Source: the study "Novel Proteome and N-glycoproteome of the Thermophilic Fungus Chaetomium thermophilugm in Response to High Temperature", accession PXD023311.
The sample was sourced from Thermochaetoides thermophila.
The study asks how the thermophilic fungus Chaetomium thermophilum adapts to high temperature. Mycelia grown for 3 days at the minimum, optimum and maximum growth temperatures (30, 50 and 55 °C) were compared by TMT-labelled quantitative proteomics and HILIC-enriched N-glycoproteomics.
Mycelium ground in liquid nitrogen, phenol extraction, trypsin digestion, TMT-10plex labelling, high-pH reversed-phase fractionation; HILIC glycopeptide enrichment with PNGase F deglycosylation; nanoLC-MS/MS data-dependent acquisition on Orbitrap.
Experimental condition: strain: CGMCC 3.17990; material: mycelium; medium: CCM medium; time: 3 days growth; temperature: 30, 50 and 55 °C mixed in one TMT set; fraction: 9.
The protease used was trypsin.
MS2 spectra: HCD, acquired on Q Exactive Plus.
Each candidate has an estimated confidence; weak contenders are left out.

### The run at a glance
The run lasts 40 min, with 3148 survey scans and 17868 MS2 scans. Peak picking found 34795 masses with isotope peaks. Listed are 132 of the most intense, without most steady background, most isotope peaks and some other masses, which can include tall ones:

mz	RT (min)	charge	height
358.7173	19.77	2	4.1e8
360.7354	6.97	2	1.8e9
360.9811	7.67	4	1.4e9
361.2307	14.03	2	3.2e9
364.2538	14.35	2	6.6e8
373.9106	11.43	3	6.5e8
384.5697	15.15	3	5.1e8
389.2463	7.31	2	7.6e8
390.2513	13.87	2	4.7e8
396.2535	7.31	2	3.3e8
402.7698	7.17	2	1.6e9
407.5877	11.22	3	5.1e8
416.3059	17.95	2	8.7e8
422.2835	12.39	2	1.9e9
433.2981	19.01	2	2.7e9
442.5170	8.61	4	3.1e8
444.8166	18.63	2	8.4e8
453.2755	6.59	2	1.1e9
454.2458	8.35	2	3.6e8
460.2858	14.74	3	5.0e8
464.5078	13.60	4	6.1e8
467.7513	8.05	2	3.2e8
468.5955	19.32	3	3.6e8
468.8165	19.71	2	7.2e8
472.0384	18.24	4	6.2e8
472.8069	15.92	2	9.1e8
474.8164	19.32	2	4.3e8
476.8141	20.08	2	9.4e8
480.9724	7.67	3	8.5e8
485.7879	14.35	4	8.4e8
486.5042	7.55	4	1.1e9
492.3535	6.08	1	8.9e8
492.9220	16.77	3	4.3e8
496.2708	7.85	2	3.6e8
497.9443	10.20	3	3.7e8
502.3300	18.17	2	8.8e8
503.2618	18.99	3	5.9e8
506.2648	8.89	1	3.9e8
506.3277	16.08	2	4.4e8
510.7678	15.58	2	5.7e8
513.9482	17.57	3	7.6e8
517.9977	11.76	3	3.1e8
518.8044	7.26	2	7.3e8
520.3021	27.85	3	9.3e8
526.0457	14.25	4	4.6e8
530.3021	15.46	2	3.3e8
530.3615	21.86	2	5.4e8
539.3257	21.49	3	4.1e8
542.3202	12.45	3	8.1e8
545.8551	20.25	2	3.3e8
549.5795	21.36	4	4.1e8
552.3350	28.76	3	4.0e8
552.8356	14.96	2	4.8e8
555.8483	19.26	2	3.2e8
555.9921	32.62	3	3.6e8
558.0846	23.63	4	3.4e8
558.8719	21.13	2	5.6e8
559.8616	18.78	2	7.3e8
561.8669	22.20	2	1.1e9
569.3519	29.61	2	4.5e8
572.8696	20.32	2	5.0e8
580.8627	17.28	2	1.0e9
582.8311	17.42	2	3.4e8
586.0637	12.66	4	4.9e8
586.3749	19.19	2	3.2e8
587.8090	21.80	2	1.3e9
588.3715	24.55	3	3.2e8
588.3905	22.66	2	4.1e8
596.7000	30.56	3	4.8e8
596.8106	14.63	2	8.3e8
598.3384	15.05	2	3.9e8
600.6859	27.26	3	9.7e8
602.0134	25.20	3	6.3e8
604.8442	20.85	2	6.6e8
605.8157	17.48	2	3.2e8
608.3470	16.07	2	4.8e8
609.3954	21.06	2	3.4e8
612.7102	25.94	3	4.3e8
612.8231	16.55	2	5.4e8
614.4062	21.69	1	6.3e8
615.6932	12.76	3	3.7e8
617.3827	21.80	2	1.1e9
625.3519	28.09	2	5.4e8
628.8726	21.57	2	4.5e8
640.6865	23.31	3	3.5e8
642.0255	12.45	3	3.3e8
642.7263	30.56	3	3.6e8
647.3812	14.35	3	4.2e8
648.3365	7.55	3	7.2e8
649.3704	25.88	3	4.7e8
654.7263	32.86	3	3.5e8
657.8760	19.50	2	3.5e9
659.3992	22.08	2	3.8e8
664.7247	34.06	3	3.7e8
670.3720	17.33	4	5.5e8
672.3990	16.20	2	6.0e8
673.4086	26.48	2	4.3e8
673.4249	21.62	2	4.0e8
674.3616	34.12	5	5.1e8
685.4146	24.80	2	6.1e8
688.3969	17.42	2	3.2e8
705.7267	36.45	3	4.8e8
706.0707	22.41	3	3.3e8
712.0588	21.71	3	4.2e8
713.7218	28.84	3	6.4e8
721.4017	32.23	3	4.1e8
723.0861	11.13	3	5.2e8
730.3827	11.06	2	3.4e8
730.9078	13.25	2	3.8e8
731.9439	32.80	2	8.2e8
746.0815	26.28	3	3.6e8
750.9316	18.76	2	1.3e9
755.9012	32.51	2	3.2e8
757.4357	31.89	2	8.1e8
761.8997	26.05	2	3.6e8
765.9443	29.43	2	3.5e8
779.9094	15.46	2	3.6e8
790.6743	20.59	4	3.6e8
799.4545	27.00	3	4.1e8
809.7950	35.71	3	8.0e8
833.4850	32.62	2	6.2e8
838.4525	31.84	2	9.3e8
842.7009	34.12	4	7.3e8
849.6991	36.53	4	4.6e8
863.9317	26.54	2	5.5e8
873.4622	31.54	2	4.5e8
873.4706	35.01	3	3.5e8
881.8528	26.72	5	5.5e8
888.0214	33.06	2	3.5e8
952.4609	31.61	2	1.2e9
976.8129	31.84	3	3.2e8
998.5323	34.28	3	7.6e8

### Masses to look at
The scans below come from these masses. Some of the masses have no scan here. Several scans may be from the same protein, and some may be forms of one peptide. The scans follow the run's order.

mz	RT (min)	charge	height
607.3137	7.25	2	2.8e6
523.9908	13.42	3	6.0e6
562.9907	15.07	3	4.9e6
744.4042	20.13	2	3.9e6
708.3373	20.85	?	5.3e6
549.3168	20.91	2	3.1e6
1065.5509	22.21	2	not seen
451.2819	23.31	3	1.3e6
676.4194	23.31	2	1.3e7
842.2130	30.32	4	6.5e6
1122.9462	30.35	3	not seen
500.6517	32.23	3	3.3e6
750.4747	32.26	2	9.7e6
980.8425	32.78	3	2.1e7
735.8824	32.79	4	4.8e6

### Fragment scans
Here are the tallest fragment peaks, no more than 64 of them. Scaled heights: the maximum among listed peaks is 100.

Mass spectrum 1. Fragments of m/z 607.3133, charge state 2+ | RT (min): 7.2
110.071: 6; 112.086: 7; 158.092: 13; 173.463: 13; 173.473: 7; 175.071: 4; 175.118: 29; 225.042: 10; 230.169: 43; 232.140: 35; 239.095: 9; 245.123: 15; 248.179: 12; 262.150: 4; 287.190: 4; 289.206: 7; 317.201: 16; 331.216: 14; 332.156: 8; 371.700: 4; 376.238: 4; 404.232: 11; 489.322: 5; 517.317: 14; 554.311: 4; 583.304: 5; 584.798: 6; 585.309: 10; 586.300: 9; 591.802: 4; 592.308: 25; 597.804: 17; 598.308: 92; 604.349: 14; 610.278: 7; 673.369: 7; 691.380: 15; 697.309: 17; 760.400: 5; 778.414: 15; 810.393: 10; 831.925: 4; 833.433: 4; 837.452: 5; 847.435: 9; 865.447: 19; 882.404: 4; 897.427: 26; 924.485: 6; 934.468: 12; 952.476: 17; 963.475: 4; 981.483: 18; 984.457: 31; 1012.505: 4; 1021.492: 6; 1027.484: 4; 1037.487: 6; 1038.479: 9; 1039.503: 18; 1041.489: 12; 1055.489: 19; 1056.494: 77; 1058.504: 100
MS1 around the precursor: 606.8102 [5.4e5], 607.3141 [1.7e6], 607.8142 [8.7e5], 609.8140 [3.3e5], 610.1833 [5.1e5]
Leading candidate: (tmt)-SSLSSSSSSR
Chance of being right: 99%
Source protein: Nucleoporin NUP120 (NUP120, G0S0E7, Chaetomium thermophilum)
Ion assignments:
110.071: 6 unassigned; 112.086: 7 Imm-R-17; 158.092: 13 y1-17; 173.463: 13 unassigned; 173.473: 7 unassigned; 175.071: 4 int. SS; 175.118: 29 y1; 225.042: 10 unassigned; 230.169: 43 tag ion; 232.140: 35 unassigned; 239.095: 9 unassigned; 245.123: 15 y2-17; 248.179: 12 unassigned; 262.150: 4 y2; 287.190: 4 unassigned; 289.206: 7 a1; 317.201: 16 b1; 331.216: 14 unassigned; 332.156: 8 y3-17; 371.700: 4 unassigned; 376.238: 4 a2; 404.232: 11 b2; 489.322: 5 a3; 517.317: 14 b3; 554.311: 4 unassigned; 583.304: 5 unassigned; 584.798: 6 unassigned; 585.309: 10 unassigned; 586.300: 9 unassigned; 591.802: 4 unassigned; 592.308: 25 unassigned; 597.804: 17 unassigned; 598.308: 92 prec-18^2; 604.349: 14 b4; 610.278: 7 y6; 673.369: 7 b5-18; 691.380: 15 b5; 697.309: 17 y7; 760.400: 5 b6-18; 778.414: 15 b6; 810.393: 10 y8; 831.925: 4 unassigned; 833.433: 4 unassigned; 837.452: 5 a7; 847.435: 9 b7-18; 865.447: 19 b7; 882.404: 4 unassigned; 897.427: 26 y9; 924.485: 6 a8; 934.468: 12 b8-18; 952.476: 17 b8; 963.475: 4 unassigned; 981.483: 18 unassigned; 984.457: 31 unassigned; 1012.505: 4 unassigned; 1021.492: 6 b9-18; 1027.484: 4 unassigned; 1037.487: 6 unassigned; 1038.479: 9 unassigned; 1039.503: 18 b9; 1041.489: 12 unassigned; 1055.489: 19 unassigned; 1056.494: 77 unassigned; 1058.504: 100 unassigned

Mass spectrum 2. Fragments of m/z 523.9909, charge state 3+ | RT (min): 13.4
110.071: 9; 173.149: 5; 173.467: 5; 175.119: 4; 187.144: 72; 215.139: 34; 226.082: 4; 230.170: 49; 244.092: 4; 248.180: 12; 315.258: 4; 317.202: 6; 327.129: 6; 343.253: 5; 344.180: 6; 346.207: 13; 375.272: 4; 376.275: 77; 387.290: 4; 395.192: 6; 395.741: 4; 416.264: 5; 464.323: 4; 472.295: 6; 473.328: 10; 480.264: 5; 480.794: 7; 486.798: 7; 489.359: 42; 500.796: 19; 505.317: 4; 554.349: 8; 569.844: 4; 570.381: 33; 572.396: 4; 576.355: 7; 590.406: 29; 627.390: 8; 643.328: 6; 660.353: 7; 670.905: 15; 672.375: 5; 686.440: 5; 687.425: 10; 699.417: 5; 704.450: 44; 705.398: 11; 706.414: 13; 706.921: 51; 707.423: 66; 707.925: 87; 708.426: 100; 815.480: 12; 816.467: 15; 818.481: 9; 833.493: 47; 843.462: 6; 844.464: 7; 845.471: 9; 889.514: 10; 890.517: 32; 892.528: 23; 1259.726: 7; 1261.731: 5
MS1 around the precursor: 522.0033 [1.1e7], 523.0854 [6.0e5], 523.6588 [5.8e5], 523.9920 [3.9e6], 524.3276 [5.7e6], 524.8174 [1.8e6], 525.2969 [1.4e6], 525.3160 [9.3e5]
Leading candidate: (tmt)-SYYK(tmt)PPK(tmt)
Chance of being right: 90%
Source protein: Signal recognition particle subunit SRP72 (CTHT_0028810, G0S7U1, Chaetomium thermophilum)
Ion assignments:
110.071: 9 unassigned; 173.149: 5 unassigned; 173.467: 5 unassigned; 175.119: 4 unassigned; 187.144: 72 unassigned; 215.139: 34 unassigned; 226.082: 4 unassigned; 230.170: 49 tag ion; 244.092: 4 unassigned; 248.180: 12 unassigned; 315.258: 4 unassigned; 317.202: 6 b1; 327.129: 6 unassigned; 343.253: 5 unassigned; 344.180: 6 unassigned; 346.207: 13 unassigned; 375.272: 4 unassigned; 376.275: 77 y1; 387.290: 4 unassigned; 395.192: 6 unassigned; 395.741: 4 unassigned; 416.264: 5 unassigned; 464.323: 4 y4^2; 472.295: 6 unassigned; 473.328: 10 y2; 480.264: 5 b2; 480.794: 7 unassigned; 486.798: 7 unassigned; 489.359: 42 unassigned; 500.796: 19 b4^2; 505.317: 4 unassigned; 554.349: 8 unassigned; 569.844: 4 unassigned; 570.381: 33 y3; 572.396: 4 unassigned; 576.355: 7 unassigned; 590.406: 29 unassigned; 627.390: 8 y6^2; 643.328: 6 b3; 660.353: 7 unassigned; 670.905: 15 unassigned; 672.375: 5 unassigned; 686.440: 5 unassigned; 687.425: 10 unassigned; 699.417: 5 unassigned; 704.450: 44 unassigned; 705.398: 11 unassigned; 706.414: 13 unassigned; 706.921: 51 unassigned; 707.423: 66 unassigned; 707.925: 87 unassigned; 708.426: 100 unassigned; 815.480: 12 unassigned; 816.467: 15 unassigned; 818.481: 9 unassigned; 833.493: 47 unassigned; 843.462: 6 unassigned; 844.464: 7 unassigned; 845.471: 9 unassigned; 889.514: 10 unassigned; 890.517: 32 unassigned; 892.528: 23 unassigned; 1259.726: 7 unassigned; 1261.731: 5 unassigned

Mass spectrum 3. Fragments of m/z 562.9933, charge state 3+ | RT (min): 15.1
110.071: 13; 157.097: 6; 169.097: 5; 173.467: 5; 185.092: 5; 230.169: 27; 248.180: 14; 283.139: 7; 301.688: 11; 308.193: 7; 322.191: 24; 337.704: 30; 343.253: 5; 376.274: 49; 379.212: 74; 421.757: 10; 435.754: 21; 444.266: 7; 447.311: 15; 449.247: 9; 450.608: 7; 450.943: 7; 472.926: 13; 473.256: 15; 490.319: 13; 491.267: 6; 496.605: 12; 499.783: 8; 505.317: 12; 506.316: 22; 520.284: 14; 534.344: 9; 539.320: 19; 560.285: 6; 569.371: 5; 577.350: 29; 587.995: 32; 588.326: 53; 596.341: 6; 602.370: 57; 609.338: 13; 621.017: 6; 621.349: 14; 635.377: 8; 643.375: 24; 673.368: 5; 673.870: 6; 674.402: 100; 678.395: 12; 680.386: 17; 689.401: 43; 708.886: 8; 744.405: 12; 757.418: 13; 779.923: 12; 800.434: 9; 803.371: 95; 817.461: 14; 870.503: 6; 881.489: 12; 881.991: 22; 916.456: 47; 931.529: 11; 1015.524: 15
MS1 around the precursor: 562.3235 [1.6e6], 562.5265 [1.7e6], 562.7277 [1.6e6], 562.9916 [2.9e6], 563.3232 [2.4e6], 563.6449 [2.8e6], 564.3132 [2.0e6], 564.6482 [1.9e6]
Leading candidate: (tmt)-LYHNLQSPEK(tmt)
Chance of being right: 90%
Source protein: Nucleoporin NUP120 (NUP120, G0S0E7, Chaetomium thermophilum)
Ion assignments:
110.071: 13 Imm-H; 157.097: 6 unassigned; 169.097: 5 unassigned; 173.467: 5 unassigned; 185.092: 5 unassigned; 230.169: 27 tag ion; 248.180: 14 unassigned; 283.139: 7 unassigned; 301.688: 11 y3^2; 308.193: 7 unassigned; 322.191: 24 b3^2; 337.704: 30 unassigned; 343.253: 5 b1; 376.274: 49 y1; 379.212: 74 b4^2; 421.757: 10 unassigned; 435.754: 21 b5^2; 444.266: 7 unassigned; 447.311: 15 unassigned; 449.247: 9 unassigned; 450.608: 7 unassigned; 450.943: 7 unassigned; 472.926: 13 unassigned; 473.256: 15 unassigned; 490.319: 13 unassigned; 491.267: 6 b6-17^2; 496.605: 12 unassigned; 499.783: 8 b6^2; 505.317: 12 y2; 506.316: 22 b2; 520.284: 14 unassigned; 534.344: 9 unassigned; 539.320: 19 unassigned; 560.285: 6 unassigned; 569.371: 5 unassigned; 577.350: 29 unassigned; 587.995: 32 unassigned; 588.326: 53 unassigned; 596.341: 6 unassigned; 602.370: 57 y3; 609.338: 13 unassigned; 621.017: 6 unassigned; 621.349: 14 unassigned; 635.377: 8 unassigned; 643.375: 24 b3; 673.368: 5 unassigned; 673.870: 6 unassigned; 674.402: 100 unassigned; 678.395: 12 unassigned; 680.386: 17 unassigned; 689.401: 43 y4; 708.886: 8 unassigned; 744.405: 12 unassigned; 757.418: 13 b4; 779.923: 12 unassigned; 800.434: 9 y5-17; 803.371: 95 unassigned; 817.461: 14 y5; 870.503: 6 b5; 881.489: 12 unassigned; 881.991: 22 unassigned; 916.456: 47 unassigned; 931.529: 11 unassigned; 1015.524: 15 unassigned
Probable second peptide in the scan: (tmt)-DQSQDLVPSNK(tmt) (3+), giving 473.256 [b2] | 490.319 [y2] | 560.285 [b3] | 577.350 [y3] | 674.402 [y4] | 803.371 [b5] | 916.456 [b6] | 1015.524 [b7]

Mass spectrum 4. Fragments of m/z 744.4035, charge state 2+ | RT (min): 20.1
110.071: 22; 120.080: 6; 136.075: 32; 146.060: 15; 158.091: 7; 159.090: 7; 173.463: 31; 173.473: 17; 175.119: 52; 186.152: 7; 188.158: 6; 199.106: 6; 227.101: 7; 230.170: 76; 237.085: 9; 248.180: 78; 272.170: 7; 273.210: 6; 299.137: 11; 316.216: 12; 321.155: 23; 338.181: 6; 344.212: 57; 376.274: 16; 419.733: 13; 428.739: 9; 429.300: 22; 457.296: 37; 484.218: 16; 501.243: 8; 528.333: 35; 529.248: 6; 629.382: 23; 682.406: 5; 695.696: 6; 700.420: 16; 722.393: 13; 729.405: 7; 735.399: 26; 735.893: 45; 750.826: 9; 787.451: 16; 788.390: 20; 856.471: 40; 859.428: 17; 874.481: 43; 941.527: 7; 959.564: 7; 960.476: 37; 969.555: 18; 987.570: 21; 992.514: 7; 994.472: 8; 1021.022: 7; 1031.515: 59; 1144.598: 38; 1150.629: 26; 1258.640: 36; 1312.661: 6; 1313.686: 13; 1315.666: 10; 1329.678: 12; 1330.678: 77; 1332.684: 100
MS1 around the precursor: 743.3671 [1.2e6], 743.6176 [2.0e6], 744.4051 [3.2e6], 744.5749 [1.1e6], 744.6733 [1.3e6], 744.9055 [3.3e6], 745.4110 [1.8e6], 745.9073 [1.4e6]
Leading candidate: (tmt)-NLATASSIYYR
Chance of being right: 99%
Source protein: Nucleoporin NUP120 (NUP120, G0S0E7, Chaetomium thermophilum)
Ion assignments:
110.071: 22 unassigned; 120.080: 6 unassigned; 136.075: 32 Imm-Y; 146.060: 15 unassigned; 158.091: 7 y1-17; 159.090: 7 unassigned; 173.463: 31 unassigned; 173.473: 17 unassigned; 175.119: 52 y1; 186.152: 7 unassigned; 188.158: 6 unassigned; 199.106: 6 unassigned; 227.101: 7 unassigned; 230.170: 76 tag ion; 237.085: 9 unassigned; 248.180: 78 unassigned; 272.170: 7 unassigned; 273.210: 6 unassigned; 299.137: 11 unassigned; 316.216: 12 a1; 321.155: 23 y2-17; 338.181: 6 y2; 344.212: 57 b1; 376.274: 16 unassigned; 419.733: 13 unassigned; 428.739: 9 unassigned; 429.300: 22 a2; 457.296: 37 b2; 484.218: 16 y3-17; 501.243: 8 y3; 528.333: 35 b3; 529.248: 6 unassigned; 629.382: 23 b4; 682.406: 5 b5-18; 695.696: 6 unassigned; 700.420: 16 b5; 722.393: 13 unassigned; 729.405: 7 unassigned; 735.399: 26 prec-18^2; 735.893: 45 prec-17^2; 750.826: 9 unassigned; 787.451: 16 b6; 788.390: 20 y6; 856.471: 40 b7-18; 859.428: 17 y7; 874.481: 43 b7; 941.527: 7 unassigned; 959.564: 7 a8; 960.476: 37 y8; 969.555: 18 b8-18; 987.570: 21 b8; 992.514: 7 unassigned; 994.472: 8 unassigned; 1021.022: 7 unassigned; 1031.515: 59 y9; 1144.598: 38 y10; 1150.629: 26 b9; 1258.640: 36 unassigned; 1312.661: 6 unassigned; 1313.686: 13 b10; 1315.666: 10 unassigned; 1329.678: 12 unassigned; 1330.678: 77 unassigned; 1332.684: 100 unassigned

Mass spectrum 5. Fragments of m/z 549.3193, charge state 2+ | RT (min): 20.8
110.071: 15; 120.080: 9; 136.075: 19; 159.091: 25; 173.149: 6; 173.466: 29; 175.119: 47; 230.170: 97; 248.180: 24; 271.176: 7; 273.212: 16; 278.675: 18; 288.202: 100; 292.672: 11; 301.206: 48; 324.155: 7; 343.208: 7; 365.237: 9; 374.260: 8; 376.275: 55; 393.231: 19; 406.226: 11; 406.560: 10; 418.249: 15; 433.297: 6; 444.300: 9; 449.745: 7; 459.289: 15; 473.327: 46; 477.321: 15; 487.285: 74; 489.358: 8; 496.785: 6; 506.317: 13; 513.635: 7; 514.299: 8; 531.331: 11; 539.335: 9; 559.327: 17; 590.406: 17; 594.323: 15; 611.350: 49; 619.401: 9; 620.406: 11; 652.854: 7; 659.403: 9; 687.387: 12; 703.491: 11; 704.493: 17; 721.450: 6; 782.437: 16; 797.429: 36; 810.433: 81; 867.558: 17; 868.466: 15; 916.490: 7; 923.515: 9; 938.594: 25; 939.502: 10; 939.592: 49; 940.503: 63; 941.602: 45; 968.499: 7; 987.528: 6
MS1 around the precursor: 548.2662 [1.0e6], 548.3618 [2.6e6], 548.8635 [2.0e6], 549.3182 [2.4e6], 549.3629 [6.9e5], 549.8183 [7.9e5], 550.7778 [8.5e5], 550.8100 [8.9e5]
Leading candidate: (tmt)-AWPPEIR
Chance of being right: 98%
Source protein: Cholesterol oxidase (CTHT_0027980, G0S7F7, Chaetomium thermophilum)
Ion assignments:
110.071: 15 unassigned; 120.080: 9 unassigned; 136.075: 19 unassigned; 159.091: 25 Imm-W; 173.149: 6 unassigned; 173.466: 29 unassigned; 175.119: 47 y1; 230.170: 97 tag ion; 248.180: 24 unassigned; 271.176: 7 y2-17; 273.212: 16 a1; 278.675: 18 unassigned; 288.202: 100 y2; 292.672: 11 unassigned; 301.206: 48 b1; 324.155: 7 int. PPE; 343.208: 7 unassigned; 365.237: 9 unassigned; 374.260: 8 unassigned; 376.275: 55 unassigned; 393.231: 19 unassigned; 406.226: 11 unassigned; 406.560: 10 unassigned; 418.249: 15 unassigned; 433.297: 6 unassigned; 444.300: 9 unassigned; 449.745: 7 unassigned; 459.289: 15 a2; 473.327: 46 unassigned; 477.321: 15 unassigned; 487.285: 74 b2; 489.358: 8 unassigned; 496.785: 6 unassigned; 506.317: 13 unassigned; 513.635: 7 unassigned; 514.299: 8 y4; 531.331: 11 unassigned; 539.335: 9 unassigned; 559.327: 17 unassigned; 590.406: 17 unassigned; 594.323: 15 y5-17; 611.350: 49 y5; 619.401: 9 unassigned; 620.406: 11 unassigned; 652.854: 7 unassigned; 659.403: 9 unassigned; 687.387: 12 unassigned; 703.491: 11 unassigned; 704.493: 17 unassigned; 721.450: 6 unassigned; 782.437: 16 a5; 797.429: 36 y6; 810.433: 81 b5; 867.558: 17 unassigned; 868.466: 15 unassigned; 916.490: 7 unassigned; 923.515: 9 b6; 938.594: 25 unassigned; 939.502: 10 unassigned; 939.592: 49 unassigned; 940.503: 63 unassigned; 941.602: 45 unassigned; 968.499: 7 unassigned; 987.528: 6 unassigned

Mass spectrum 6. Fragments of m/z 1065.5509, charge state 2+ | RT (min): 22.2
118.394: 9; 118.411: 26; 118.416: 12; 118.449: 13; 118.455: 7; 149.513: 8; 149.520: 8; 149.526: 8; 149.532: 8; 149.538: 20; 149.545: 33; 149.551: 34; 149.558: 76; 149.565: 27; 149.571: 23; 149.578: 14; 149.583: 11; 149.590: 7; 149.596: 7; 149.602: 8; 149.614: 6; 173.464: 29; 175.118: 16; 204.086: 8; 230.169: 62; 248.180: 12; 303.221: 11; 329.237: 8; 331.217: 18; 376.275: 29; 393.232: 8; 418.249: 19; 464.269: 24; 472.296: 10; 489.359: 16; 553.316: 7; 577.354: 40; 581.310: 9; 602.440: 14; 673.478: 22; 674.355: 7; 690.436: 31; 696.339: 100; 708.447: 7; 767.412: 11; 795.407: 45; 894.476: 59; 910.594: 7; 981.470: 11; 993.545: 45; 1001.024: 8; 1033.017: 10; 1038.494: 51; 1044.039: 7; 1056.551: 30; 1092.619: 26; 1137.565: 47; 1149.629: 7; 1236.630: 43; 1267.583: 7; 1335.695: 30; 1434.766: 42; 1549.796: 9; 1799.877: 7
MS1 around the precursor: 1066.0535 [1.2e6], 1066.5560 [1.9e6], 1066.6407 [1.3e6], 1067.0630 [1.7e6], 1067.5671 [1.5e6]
Leading candidate: (tmt)-TSYDVVVVGSGYGGGVAASR
Chance of being right: 99%
Source protein: Cholesterol oxidase (CTHT_0027980, G0S7F7, Chaetomium thermophilum)
Ion assignments:
118.394: 9 unassigned; 118.411: 26 unassigned; 118.416: 12 unassigned; 118.449: 13 unassigned; 118.455: 7 unassigned; 149.513: 8 unassigned; 149.520: 8 unassigned; 149.526: 8 unassigned; 149.532: 8 unassigned; 149.538: 20 unassigned; 149.545: 33 unassigned; 149.551: 34 unassigned; 149.558: 76 unassigned; 149.565: 27 unassigned; 149.571: 23 unassigned; 149.578: 14 unassigned; 149.583: 11 unassigned; 149.590: 7 unassigned; 149.596: 7 unassigned; 149.602: 8 unassigned; 149.614: 6 unassigned; 173.464: 29 unassigned; 175.118: 16 y1; 204.086: 8 unassigned; 230.169: 62 tag ion; 248.180: 12 unassigned; 303.221: 11 a1; 329.237: 8 unassigned; 331.217: 18 b1; 376.275: 29 unassigned; 393.232: 8 unassigned; 418.249: 19 b2; 464.269: 24 unassigned; 472.296: 10 unassigned; 489.359: 16 unassigned; 553.316: 7 a3; 577.354: 40 unassigned; 581.310: 9 b3; 602.440: 14 unassigned; 673.478: 22 unassigned; 674.355: 7 y8; 690.436: 31 unassigned; 696.339: 100 b4; 708.447: 7 unassigned; 767.412: 11 a5; 795.407: 45 b5; 894.476: 59 b6; 910.594: 7 unassigned; 981.470: 11 y11; 993.545: 45 b7; 1001.024: 8 unassigned; 1033.017: 10 unassigned; 1038.494: 51 y12; 1044.039: 7 unassigned; 1056.551: 30 prec-18^2; 1092.619: 26 b8; 1137.565: 47 y13; 1149.629: 7 b9; 1236.630: 43 y14; 1267.583: 7 unassigned; 1335.695: 30 y15; 1434.766: 42 y16; 1549.796: 9 y17; 1799.877: 7 y19

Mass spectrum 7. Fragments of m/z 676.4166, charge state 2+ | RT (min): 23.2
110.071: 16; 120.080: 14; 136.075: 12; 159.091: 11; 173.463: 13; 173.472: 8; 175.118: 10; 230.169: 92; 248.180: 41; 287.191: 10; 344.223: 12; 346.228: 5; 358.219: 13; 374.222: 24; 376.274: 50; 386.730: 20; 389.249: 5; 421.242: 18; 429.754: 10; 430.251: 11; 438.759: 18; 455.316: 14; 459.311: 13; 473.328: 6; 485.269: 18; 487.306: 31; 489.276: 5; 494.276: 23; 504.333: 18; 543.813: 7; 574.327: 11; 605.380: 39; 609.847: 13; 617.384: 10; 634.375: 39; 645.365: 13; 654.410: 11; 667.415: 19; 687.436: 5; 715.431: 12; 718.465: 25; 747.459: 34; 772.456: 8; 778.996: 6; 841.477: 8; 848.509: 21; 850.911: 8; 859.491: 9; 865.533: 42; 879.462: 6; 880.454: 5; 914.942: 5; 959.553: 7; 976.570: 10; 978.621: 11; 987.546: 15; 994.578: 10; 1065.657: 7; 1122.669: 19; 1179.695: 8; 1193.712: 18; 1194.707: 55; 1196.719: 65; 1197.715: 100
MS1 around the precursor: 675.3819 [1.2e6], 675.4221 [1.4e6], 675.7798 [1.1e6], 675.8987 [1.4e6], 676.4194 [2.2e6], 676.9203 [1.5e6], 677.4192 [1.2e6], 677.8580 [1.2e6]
Leading candidate: (tmt)-GSIFLTQK(tmt)
Chance of being right: 99%
Source protein: Uncharacterized protein (CTHT_0048610, G0SB22, Chaetomium thermophilum)
Ion assignments:
110.071: 16 unassigned; 120.080: 14 Imm-F; 136.075: 12 unassigned; 159.091: 11 unassigned; 173.463: 13 unassigned; 173.472: 8 unassigned; 175.118: 10 unassigned; 230.169: 92 tag ion; 248.180: 41 unassigned; 287.191: 10 b1; 344.223: 12 unassigned; 346.228: 5 a2; 358.219: 13 unassigned; 374.222: 24 b2; 376.274: 50 y1; 386.730: 20 unassigned; 389.249: 5 unassigned; 421.242: 18 unassigned; 429.754: 10 unassigned; 430.251: 11 unassigned; 438.759: 18 unassigned; 455.316: 14 unassigned; 459.311: 13 a3; 473.328: 6 unassigned; 485.269: 18 unassigned; 487.306: 31 b3; 489.276: 5 unassigned; 494.276: 23 unassigned; 504.333: 18 y2; 543.813: 7 unassigned; 574.327: 11 unassigned; 605.380: 39 y3; 609.847: 13 unassigned; 617.384: 10 unassigned; 634.375: 39 b4; 645.365: 13 unassigned; 654.410: 11 unassigned; 667.415: 19 prec-18^2; 687.436: 5 unassigned; 715.431: 12 unassigned; 718.465: 25 y4; 747.459: 34 b5; 772.456: 8 unassigned; 778.996: 6 unassigned; 841.477: 8 unassigned; 848.509: 21 b6; 850.911: 8 unassigned; 859.491: 9 unassigned; 865.533: 42 y5; 879.462: 6 unassigned; 880.454: 5 unassigned; 914.942: 5 unassigned; 959.553: 7 unassigned; 976.570: 10 b7; 978.621: 11 y6; 987.546: 15 unassigned; 994.578: 10 unassigned; 1065.657: 7 y7; 1122.669: 19 unassigned; 1179.695: 8 unassigned; 1193.712: 18 unassigned; 1194.707: 55 unassigned; 1196.719: 65 unassigned; 1197.715: 100 unassigned

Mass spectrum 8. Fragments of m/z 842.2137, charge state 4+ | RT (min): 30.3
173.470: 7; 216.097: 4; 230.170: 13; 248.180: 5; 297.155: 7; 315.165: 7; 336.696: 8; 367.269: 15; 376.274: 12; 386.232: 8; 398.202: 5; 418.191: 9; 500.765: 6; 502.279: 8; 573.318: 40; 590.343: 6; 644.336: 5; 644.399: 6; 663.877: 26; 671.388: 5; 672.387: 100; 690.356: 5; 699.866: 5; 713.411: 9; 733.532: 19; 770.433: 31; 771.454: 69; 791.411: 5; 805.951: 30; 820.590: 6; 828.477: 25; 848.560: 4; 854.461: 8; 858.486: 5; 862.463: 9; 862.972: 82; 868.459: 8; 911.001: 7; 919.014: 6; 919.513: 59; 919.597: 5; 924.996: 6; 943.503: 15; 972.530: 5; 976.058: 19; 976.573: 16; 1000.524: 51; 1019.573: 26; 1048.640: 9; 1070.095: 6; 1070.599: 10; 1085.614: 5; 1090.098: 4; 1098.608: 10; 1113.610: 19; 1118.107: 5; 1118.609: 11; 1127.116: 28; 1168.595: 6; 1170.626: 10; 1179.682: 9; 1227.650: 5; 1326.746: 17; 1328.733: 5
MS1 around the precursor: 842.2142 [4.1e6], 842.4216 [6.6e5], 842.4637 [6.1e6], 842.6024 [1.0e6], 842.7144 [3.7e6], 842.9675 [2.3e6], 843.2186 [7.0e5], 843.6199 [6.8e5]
Leading candidate: (tmt)-GQSAVVGN(deam)GLGGTSLINANVFMEADK(tmt)K(tmt)
Chance of being right: 99%
Source protein: Cholesterol oxidase (CTHT_0027980, G0S7F7, Chaetomium thermophilum)
Ion assignments:
173.470: 7 unassigned; 216.097: 4 int. QS; 230.170: 13 tag ion; 248.180: 5 unassigned; 297.155: 7 unassigned; 315.165: 7 unassigned; 336.696: 8 unassigned; 367.269: 15 y2^2; 376.274: 12 y1; 386.232: 8 unassigned; 398.202: 5 unassigned; 418.191: 9 unassigned; 500.765: 6 unassigned; 502.279: 8 b3; 573.318: 40 b4; 590.343: 6 y6^2; 644.336: 5 unassigned; 644.399: 6 unassigned; 663.877: 26 y7^2; 671.388: 5 unassigned; 672.387: 100 b5; 690.356: 5 unassigned; 699.866: 5 unassigned; 713.411: 9 y8^2; 733.532: 19 y2; 770.433: 31 y9^2; 771.454: 69 b6; 791.411: 5 unassigned; 805.951: 30 y10^2; 820.590: 6 unassigned; 828.477: 25 b7; 848.560: 4 y3; 854.461: 8 y11-17^2; 858.486: 5 unassigned; 862.463: 9 unassigned; 862.972: 82 y11^2; 868.459: 8 unassigned; 911.001: 7 y12-17^2; 919.014: 6 unassigned; 919.513: 59 y12^2; 919.597: 5 y4; 924.996: 6 unassigned; 943.503: 15 b8; 972.530: 5 a9; 976.058: 19 y13^2; 976.573: 16 unassigned; 1000.524: 51 b9; 1019.573: 26 y14^2; 1048.640: 9 y5; 1070.095: 6 y15^2; 1070.599: 10 y15^2+i; 1085.614: 5 a10; 1090.098: 4 y16-17^2; 1098.608: 10 y16^2; 1113.610: 19 b10; 1118.107: 5 y17-18^2; 1118.609: 11 y17-17^2; 1127.116: 28 y17^2; 1168.595: 6 unassigned; 1170.626: 10 b11; 1179.682: 9 y6; 1227.650: 5 b12; 1326.746: 17 y7; 1328.733: 5 unassigned

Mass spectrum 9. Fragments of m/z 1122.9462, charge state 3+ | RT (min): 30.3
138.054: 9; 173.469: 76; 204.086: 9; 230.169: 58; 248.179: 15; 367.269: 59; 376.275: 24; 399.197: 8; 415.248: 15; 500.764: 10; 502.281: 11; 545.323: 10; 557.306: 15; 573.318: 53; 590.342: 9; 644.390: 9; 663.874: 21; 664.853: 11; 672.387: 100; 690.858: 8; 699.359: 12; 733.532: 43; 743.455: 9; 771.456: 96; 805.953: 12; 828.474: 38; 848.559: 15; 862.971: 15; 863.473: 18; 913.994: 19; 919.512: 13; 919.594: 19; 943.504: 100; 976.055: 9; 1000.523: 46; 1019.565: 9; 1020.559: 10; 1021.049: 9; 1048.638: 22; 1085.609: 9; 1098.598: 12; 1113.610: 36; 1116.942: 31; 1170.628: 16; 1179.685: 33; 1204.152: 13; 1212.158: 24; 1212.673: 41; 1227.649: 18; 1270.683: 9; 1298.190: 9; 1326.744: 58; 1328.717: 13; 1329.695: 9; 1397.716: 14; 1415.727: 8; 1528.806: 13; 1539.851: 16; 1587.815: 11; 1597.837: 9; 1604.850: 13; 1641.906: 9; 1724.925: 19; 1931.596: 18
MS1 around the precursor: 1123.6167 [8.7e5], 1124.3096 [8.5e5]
Leading candidate: (tmt)-GQSAVVGN(deam)GLGGTSLINANVFMEADK(tmt)K(tmt) picked at isotope +1
Chance of being right: 90%
Source protein: Cholesterol oxidase (CTHT_0027980, G0S7F7, Chaetomium thermophilum)
Ion assignments:
138.054: 9 unassigned; 173.469: 76 unassigned; 204.086: 9 unassigned; 230.169: 58 tag ion; 248.179: 15 unassigned; 367.269: 59 y2^2; 376.275: 24 y1; 399.197: 8 int. NANV; 415.248: 15 b2; 500.764: 10 unassigned; 502.281: 11 b3; 545.323: 10 a4; 557.306: 15 unassigned; 573.318: 53 b4; 590.342: 9 y6^2; 644.390: 9 a5; 663.874: 21 y7^2; 664.853: 11 unassigned; 672.387: 100 b5; 690.858: 8 unassigned; 699.359: 12 unassigned; 733.532: 43 y2; 743.455: 9 a6; 771.456: 96 b6; 805.953: 12 y10^2; 828.474: 38 b7; 848.559: 15 y3; 862.971: 15 y11^2; 863.473: 18 y11^2+i; 913.994: 19 unassigned; 919.512: 13 y12^2; 919.594: 19 y4; 943.504: 100 b8; 976.055: 9 y13^2; 1000.523: 46 b9; 1019.565: 9 y14^2; 1020.559: 10 unassigned; 1021.049: 9 unassigned; 1048.638: 22 y5; 1085.609: 9 a10; 1098.598: 12 y16^2; 1113.610: 36 b10; 1116.942: 31 prec-17^3; 1170.628: 16 b11; 1179.685: 33 y6; 1204.152: 13 unassigned; 1212.158: 24 y19^2; 1212.673: 41 unassigned; 1227.649: 18 b12; 1270.683: 9 unassigned; 1298.190: 9 y21^2; 1326.744: 58 y7; 1328.717: 13 unassigned; 1329.695: 9 unassigned; 1397.716: 14 b14-18; 1415.727: 8 b14; 1528.806: 13 b15; 1539.851: 16 y9; 1587.815: 11 unassigned; 1597.837: 9 unassigned; 1604.850: 13 unassigned; 1641.906: 9 b16; 1724.925: 19 y11; 1931.596: 18 unassigned

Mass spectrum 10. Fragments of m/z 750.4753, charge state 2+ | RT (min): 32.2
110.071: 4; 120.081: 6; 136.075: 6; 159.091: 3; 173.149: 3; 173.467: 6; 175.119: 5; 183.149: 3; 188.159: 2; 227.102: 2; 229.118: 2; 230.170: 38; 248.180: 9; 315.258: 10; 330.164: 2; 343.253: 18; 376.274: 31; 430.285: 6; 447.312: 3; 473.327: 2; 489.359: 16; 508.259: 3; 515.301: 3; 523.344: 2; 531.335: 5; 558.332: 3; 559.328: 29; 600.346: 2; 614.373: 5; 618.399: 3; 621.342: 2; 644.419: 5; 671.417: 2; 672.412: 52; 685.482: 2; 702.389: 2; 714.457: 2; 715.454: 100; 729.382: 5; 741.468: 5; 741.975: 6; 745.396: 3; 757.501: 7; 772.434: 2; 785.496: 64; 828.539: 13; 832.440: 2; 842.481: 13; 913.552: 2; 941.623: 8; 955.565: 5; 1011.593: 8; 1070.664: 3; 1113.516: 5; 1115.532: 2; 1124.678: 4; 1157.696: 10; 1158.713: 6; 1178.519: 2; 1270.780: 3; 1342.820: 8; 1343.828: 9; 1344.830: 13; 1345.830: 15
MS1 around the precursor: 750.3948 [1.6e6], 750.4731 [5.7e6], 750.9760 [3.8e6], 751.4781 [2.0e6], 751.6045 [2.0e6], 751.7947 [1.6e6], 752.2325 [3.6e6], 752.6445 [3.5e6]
Leading candidate: (tmt)-LSELIPEIK(tmt)
Chance of being right: 99%
Source protein: Signal recognition particle subunit SRP72 (CTHT_0028810, G0S7U1, Chaetomium thermophilum)
Ion assignments:
110.071: 4 unassigned; 120.081: 6 unassigned; 136.075: 6 unassigned; 159.091: 3 unassigned; 173.149: 3 unassigned; 173.467: 6 unassigned; 175.119: 5 unassigned; 183.149: 3 unassigned; 188.159: 2 unassigned; 227.102: 2 int. PE; 229.118: 2 unassigned; 230.170: 38 tag ion; 248.180: 9 unassigned; 315.258: 10 a1; 330.164: 2 int. SEL; 343.253: 18 b1; 376.274: 31 y1; 430.285: 6 b2; 447.312: 3 unassigned; 473.327: 2 unassigned; 489.359: 16 y2; 508.259: 3 unassigned; 515.301: 3 unassigned; 523.344: 2 unassigned; 531.335: 5 a3; 558.332: 3 unassigned; 559.328: 29 b3; 600.346: 2 unassigned; 614.373: 5 unassigned; 618.399: 3 y3; 621.342: 2 unassigned; 644.419: 5 a4; 671.417: 2 unassigned; 672.412: 52 b4; 685.482: 2 unassigned; 702.389: 2 unassigned; 714.457: 2 unassigned; 715.454: 100 y4; 729.382: 5 unassigned; 741.468: 5 prec-18^2; 741.975: 6 prec-18^2+i; 745.396: 3 unassigned; 757.501: 7 a5; 772.434: 2 unassigned; 785.496: 64 b5; 828.539: 13 y5; 832.440: 2 unassigned; 842.481: 13 unassigned; 913.552: 2 unassigned; 941.623: 8 y6; 955.565: 5 unassigned; 1011.593: 8 b7; 1070.664: 3 y7; 1113.516: 5 unassigned; 1115.532: 2 unassigned; 1124.678: 4 b8; 1157.696: 10 y8; 1158.713: 6 unassigned; 1178.519: 2 unassigned; 1270.780: 3 unassigned; 1342.820: 8 unassigned; 1343.828: 9 unassigned; 1344.830: 13 unassigned; 1345.830: 15 unassigned

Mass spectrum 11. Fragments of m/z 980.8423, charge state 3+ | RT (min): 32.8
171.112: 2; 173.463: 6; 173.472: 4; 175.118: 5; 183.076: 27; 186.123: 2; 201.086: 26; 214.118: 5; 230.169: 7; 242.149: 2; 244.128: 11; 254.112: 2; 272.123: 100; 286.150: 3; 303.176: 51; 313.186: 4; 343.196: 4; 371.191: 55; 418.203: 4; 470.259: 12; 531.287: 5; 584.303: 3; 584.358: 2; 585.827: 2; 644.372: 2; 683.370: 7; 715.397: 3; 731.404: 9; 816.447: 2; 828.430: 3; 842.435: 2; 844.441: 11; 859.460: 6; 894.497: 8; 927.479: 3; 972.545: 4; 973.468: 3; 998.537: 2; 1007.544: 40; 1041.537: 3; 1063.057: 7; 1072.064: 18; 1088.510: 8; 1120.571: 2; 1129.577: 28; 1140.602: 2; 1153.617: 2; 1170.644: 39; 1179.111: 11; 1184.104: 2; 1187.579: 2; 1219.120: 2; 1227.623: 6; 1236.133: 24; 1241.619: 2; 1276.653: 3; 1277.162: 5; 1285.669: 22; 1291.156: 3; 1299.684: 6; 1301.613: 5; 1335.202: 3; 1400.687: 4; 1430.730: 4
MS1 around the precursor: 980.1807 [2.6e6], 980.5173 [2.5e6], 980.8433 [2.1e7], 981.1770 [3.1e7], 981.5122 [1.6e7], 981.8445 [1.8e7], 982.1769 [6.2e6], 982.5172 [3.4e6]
Leading candidate: (ac)-SAAVVNVDEPEK(tmt)MEPTLQSILDQR
Chance of being right: 99%
Source protein: Arsenite translocating ATPase-like protein (CTHT_0061710, G0SFE0, Chaetomium thermophilum)
Ion assignments:
171.112: 2 int. AV; 173.463: 6 unassigned; 173.472: 4 unassigned; 175.118: 5 y1; 183.076: 27 b2-18; 186.123: 2 int. VN-28; 201.086: 26 b2; 214.118: 5 int. VN; 230.169: 7 tag ion; 242.149: 2 int. LQ; 244.128: 11 a3; 254.112: 2 b3-18; 272.123: 100 b3; 286.150: 3 y2-17; 303.176: 51 y2; 313.186: 4 int. VVN; 343.196: 4 a4; 371.191: 55 b4; 418.203: 4 y3; 470.259: 12 b5; 531.287: 5 y4; 584.303: 3 b6; 584.358: 2 int. PEK(tmt); 585.827: 2 y10^2; 644.372: 2 y5; 683.370: 7 b7; 715.397: 3 int. PEK(tmt)M; 731.404: 9 y6; 816.447: 2 unassigned; 828.430: 3 unassigned; 842.435: 2 y7-17; 844.441: 11 int. PEK(tmt)ME; 859.460: 6 y7; 894.497: 8 y13^2; 927.479: 3 unassigned; 972.545: 4 y8; 973.468: 3 unassigned; 998.537: 2 y15-18^2; 1007.544: 40 y15^2; 1041.537: 3 b17^2; 1063.057: 7 y16-18^2; 1072.064: 18 y16^2; 1088.510: 8 unassigned; 1120.571: 2 y17-18^2; 1129.577: 28 y17^2; 1140.602: 2 unassigned; 1153.617: 2 y10-17; 1170.644: 39 y10; 1179.111: 11 y18^2; 1184.104: 2 unassigned; 1187.579: 2 unassigned; 1219.120: 2 unassigned; 1227.623: 6 y19-17^2; 1236.133: 24 y19^2; 1241.619: 2 unassigned; 1276.653: 3 y20-18^2; 1277.162: 5 y20-17^2; 1285.669: 22 y20^2; 1291.156: 3 unassigned; 1299.684: 6 y11; 1301.613: 5 unassigned; 1335.202: 3 y21^2; 1400.687: 4 unassigned; 1430.730: 4 y12

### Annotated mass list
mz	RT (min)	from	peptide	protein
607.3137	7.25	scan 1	(tmt)-SSLSSSSSSR	NUP120
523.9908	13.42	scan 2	(tmt)-SYYK(tmt)PPK(tmt)	Signal recognition particle subunit SRP72 (G0S7U1)
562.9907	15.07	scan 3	(tmt)-LYHNLQSPEK(tmt)	NUP120
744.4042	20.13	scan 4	(tmt)-NLATASSIYYR	NUP120
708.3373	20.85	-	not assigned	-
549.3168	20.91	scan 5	(tmt)-AWPPEIR	Cholesterol oxidase (G0S7F7)
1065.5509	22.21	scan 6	(tmt)-TSYDVVVVGSGYGGGVAASR	Cholesterol oxidase (G0S7F7)
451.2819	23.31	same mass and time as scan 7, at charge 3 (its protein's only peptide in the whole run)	(tmt)-GSIFLTQK(tmt)	Uncharacterized protein (G0SB22) (rests on one peptide)
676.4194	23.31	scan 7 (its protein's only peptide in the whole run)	(tmt)-GSIFLTQK(tmt)	Uncharacterized protein (G0SB22) (rests on one peptide)
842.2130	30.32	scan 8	(tmt)-GQSAVVGN(deam)GLGGTSLINANVFMEADK(tmt)K(tmt)	Cholesterol oxidase (G0S7F7)
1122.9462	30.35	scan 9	(tmt)-GQSAVVGN(deam)GLGGTSLINANVFMEADK(tmt)K(tmt) picked at isotope +1	Cholesterol oxidase (G0S7F7)
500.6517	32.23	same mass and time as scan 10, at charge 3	(tmt)-LSELIPEIK(tmt)	Signal recognition particle subunit SRP72 (G0S7U1)
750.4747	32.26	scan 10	(tmt)-LSELIPEIK(tmt)	Signal recognition particle subunit SRP72 (G0S7U1)
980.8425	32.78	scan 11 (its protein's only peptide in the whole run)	(ac)-SAAVVNVDEPEK(tmt)MEPTLQSILDQR	Arsenite translocating ATPase-like protein (G0SFE0) (rests on one peptide)
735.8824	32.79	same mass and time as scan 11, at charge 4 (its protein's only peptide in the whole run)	(ac)-SAAVVNVDEPEK(tmt)MEPTLQSILDQR	Arsenite translocating ATPase-like protein (G0SFE0) (rests on one peptide)

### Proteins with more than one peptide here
- Scans 1, 3 and 4: 3 peptides of Nucleoporin NUP120 (NUP120, G0S0E7, Chaetomium thermophilum). These scans cover residues 39-48, 64-74 and 580-589 of its 1262 residues.
- Scans 2 and 10: 2 peptides of Signal recognition particle subunit SRP72 (CTHT_0028810, G0S7U1, Chaetomium thermophilum). These scans cover residues 291-299 and 620-626 of its 682 residues.
- Scans 5, 6, 8 and 9: 3 peptides of Cholesterol oxidase (CTHT_0027980, G0S7F7, Chaetomium thermophilum). These scans cover residues 118-137, 202-228 and 234-240 of its 1364 residues.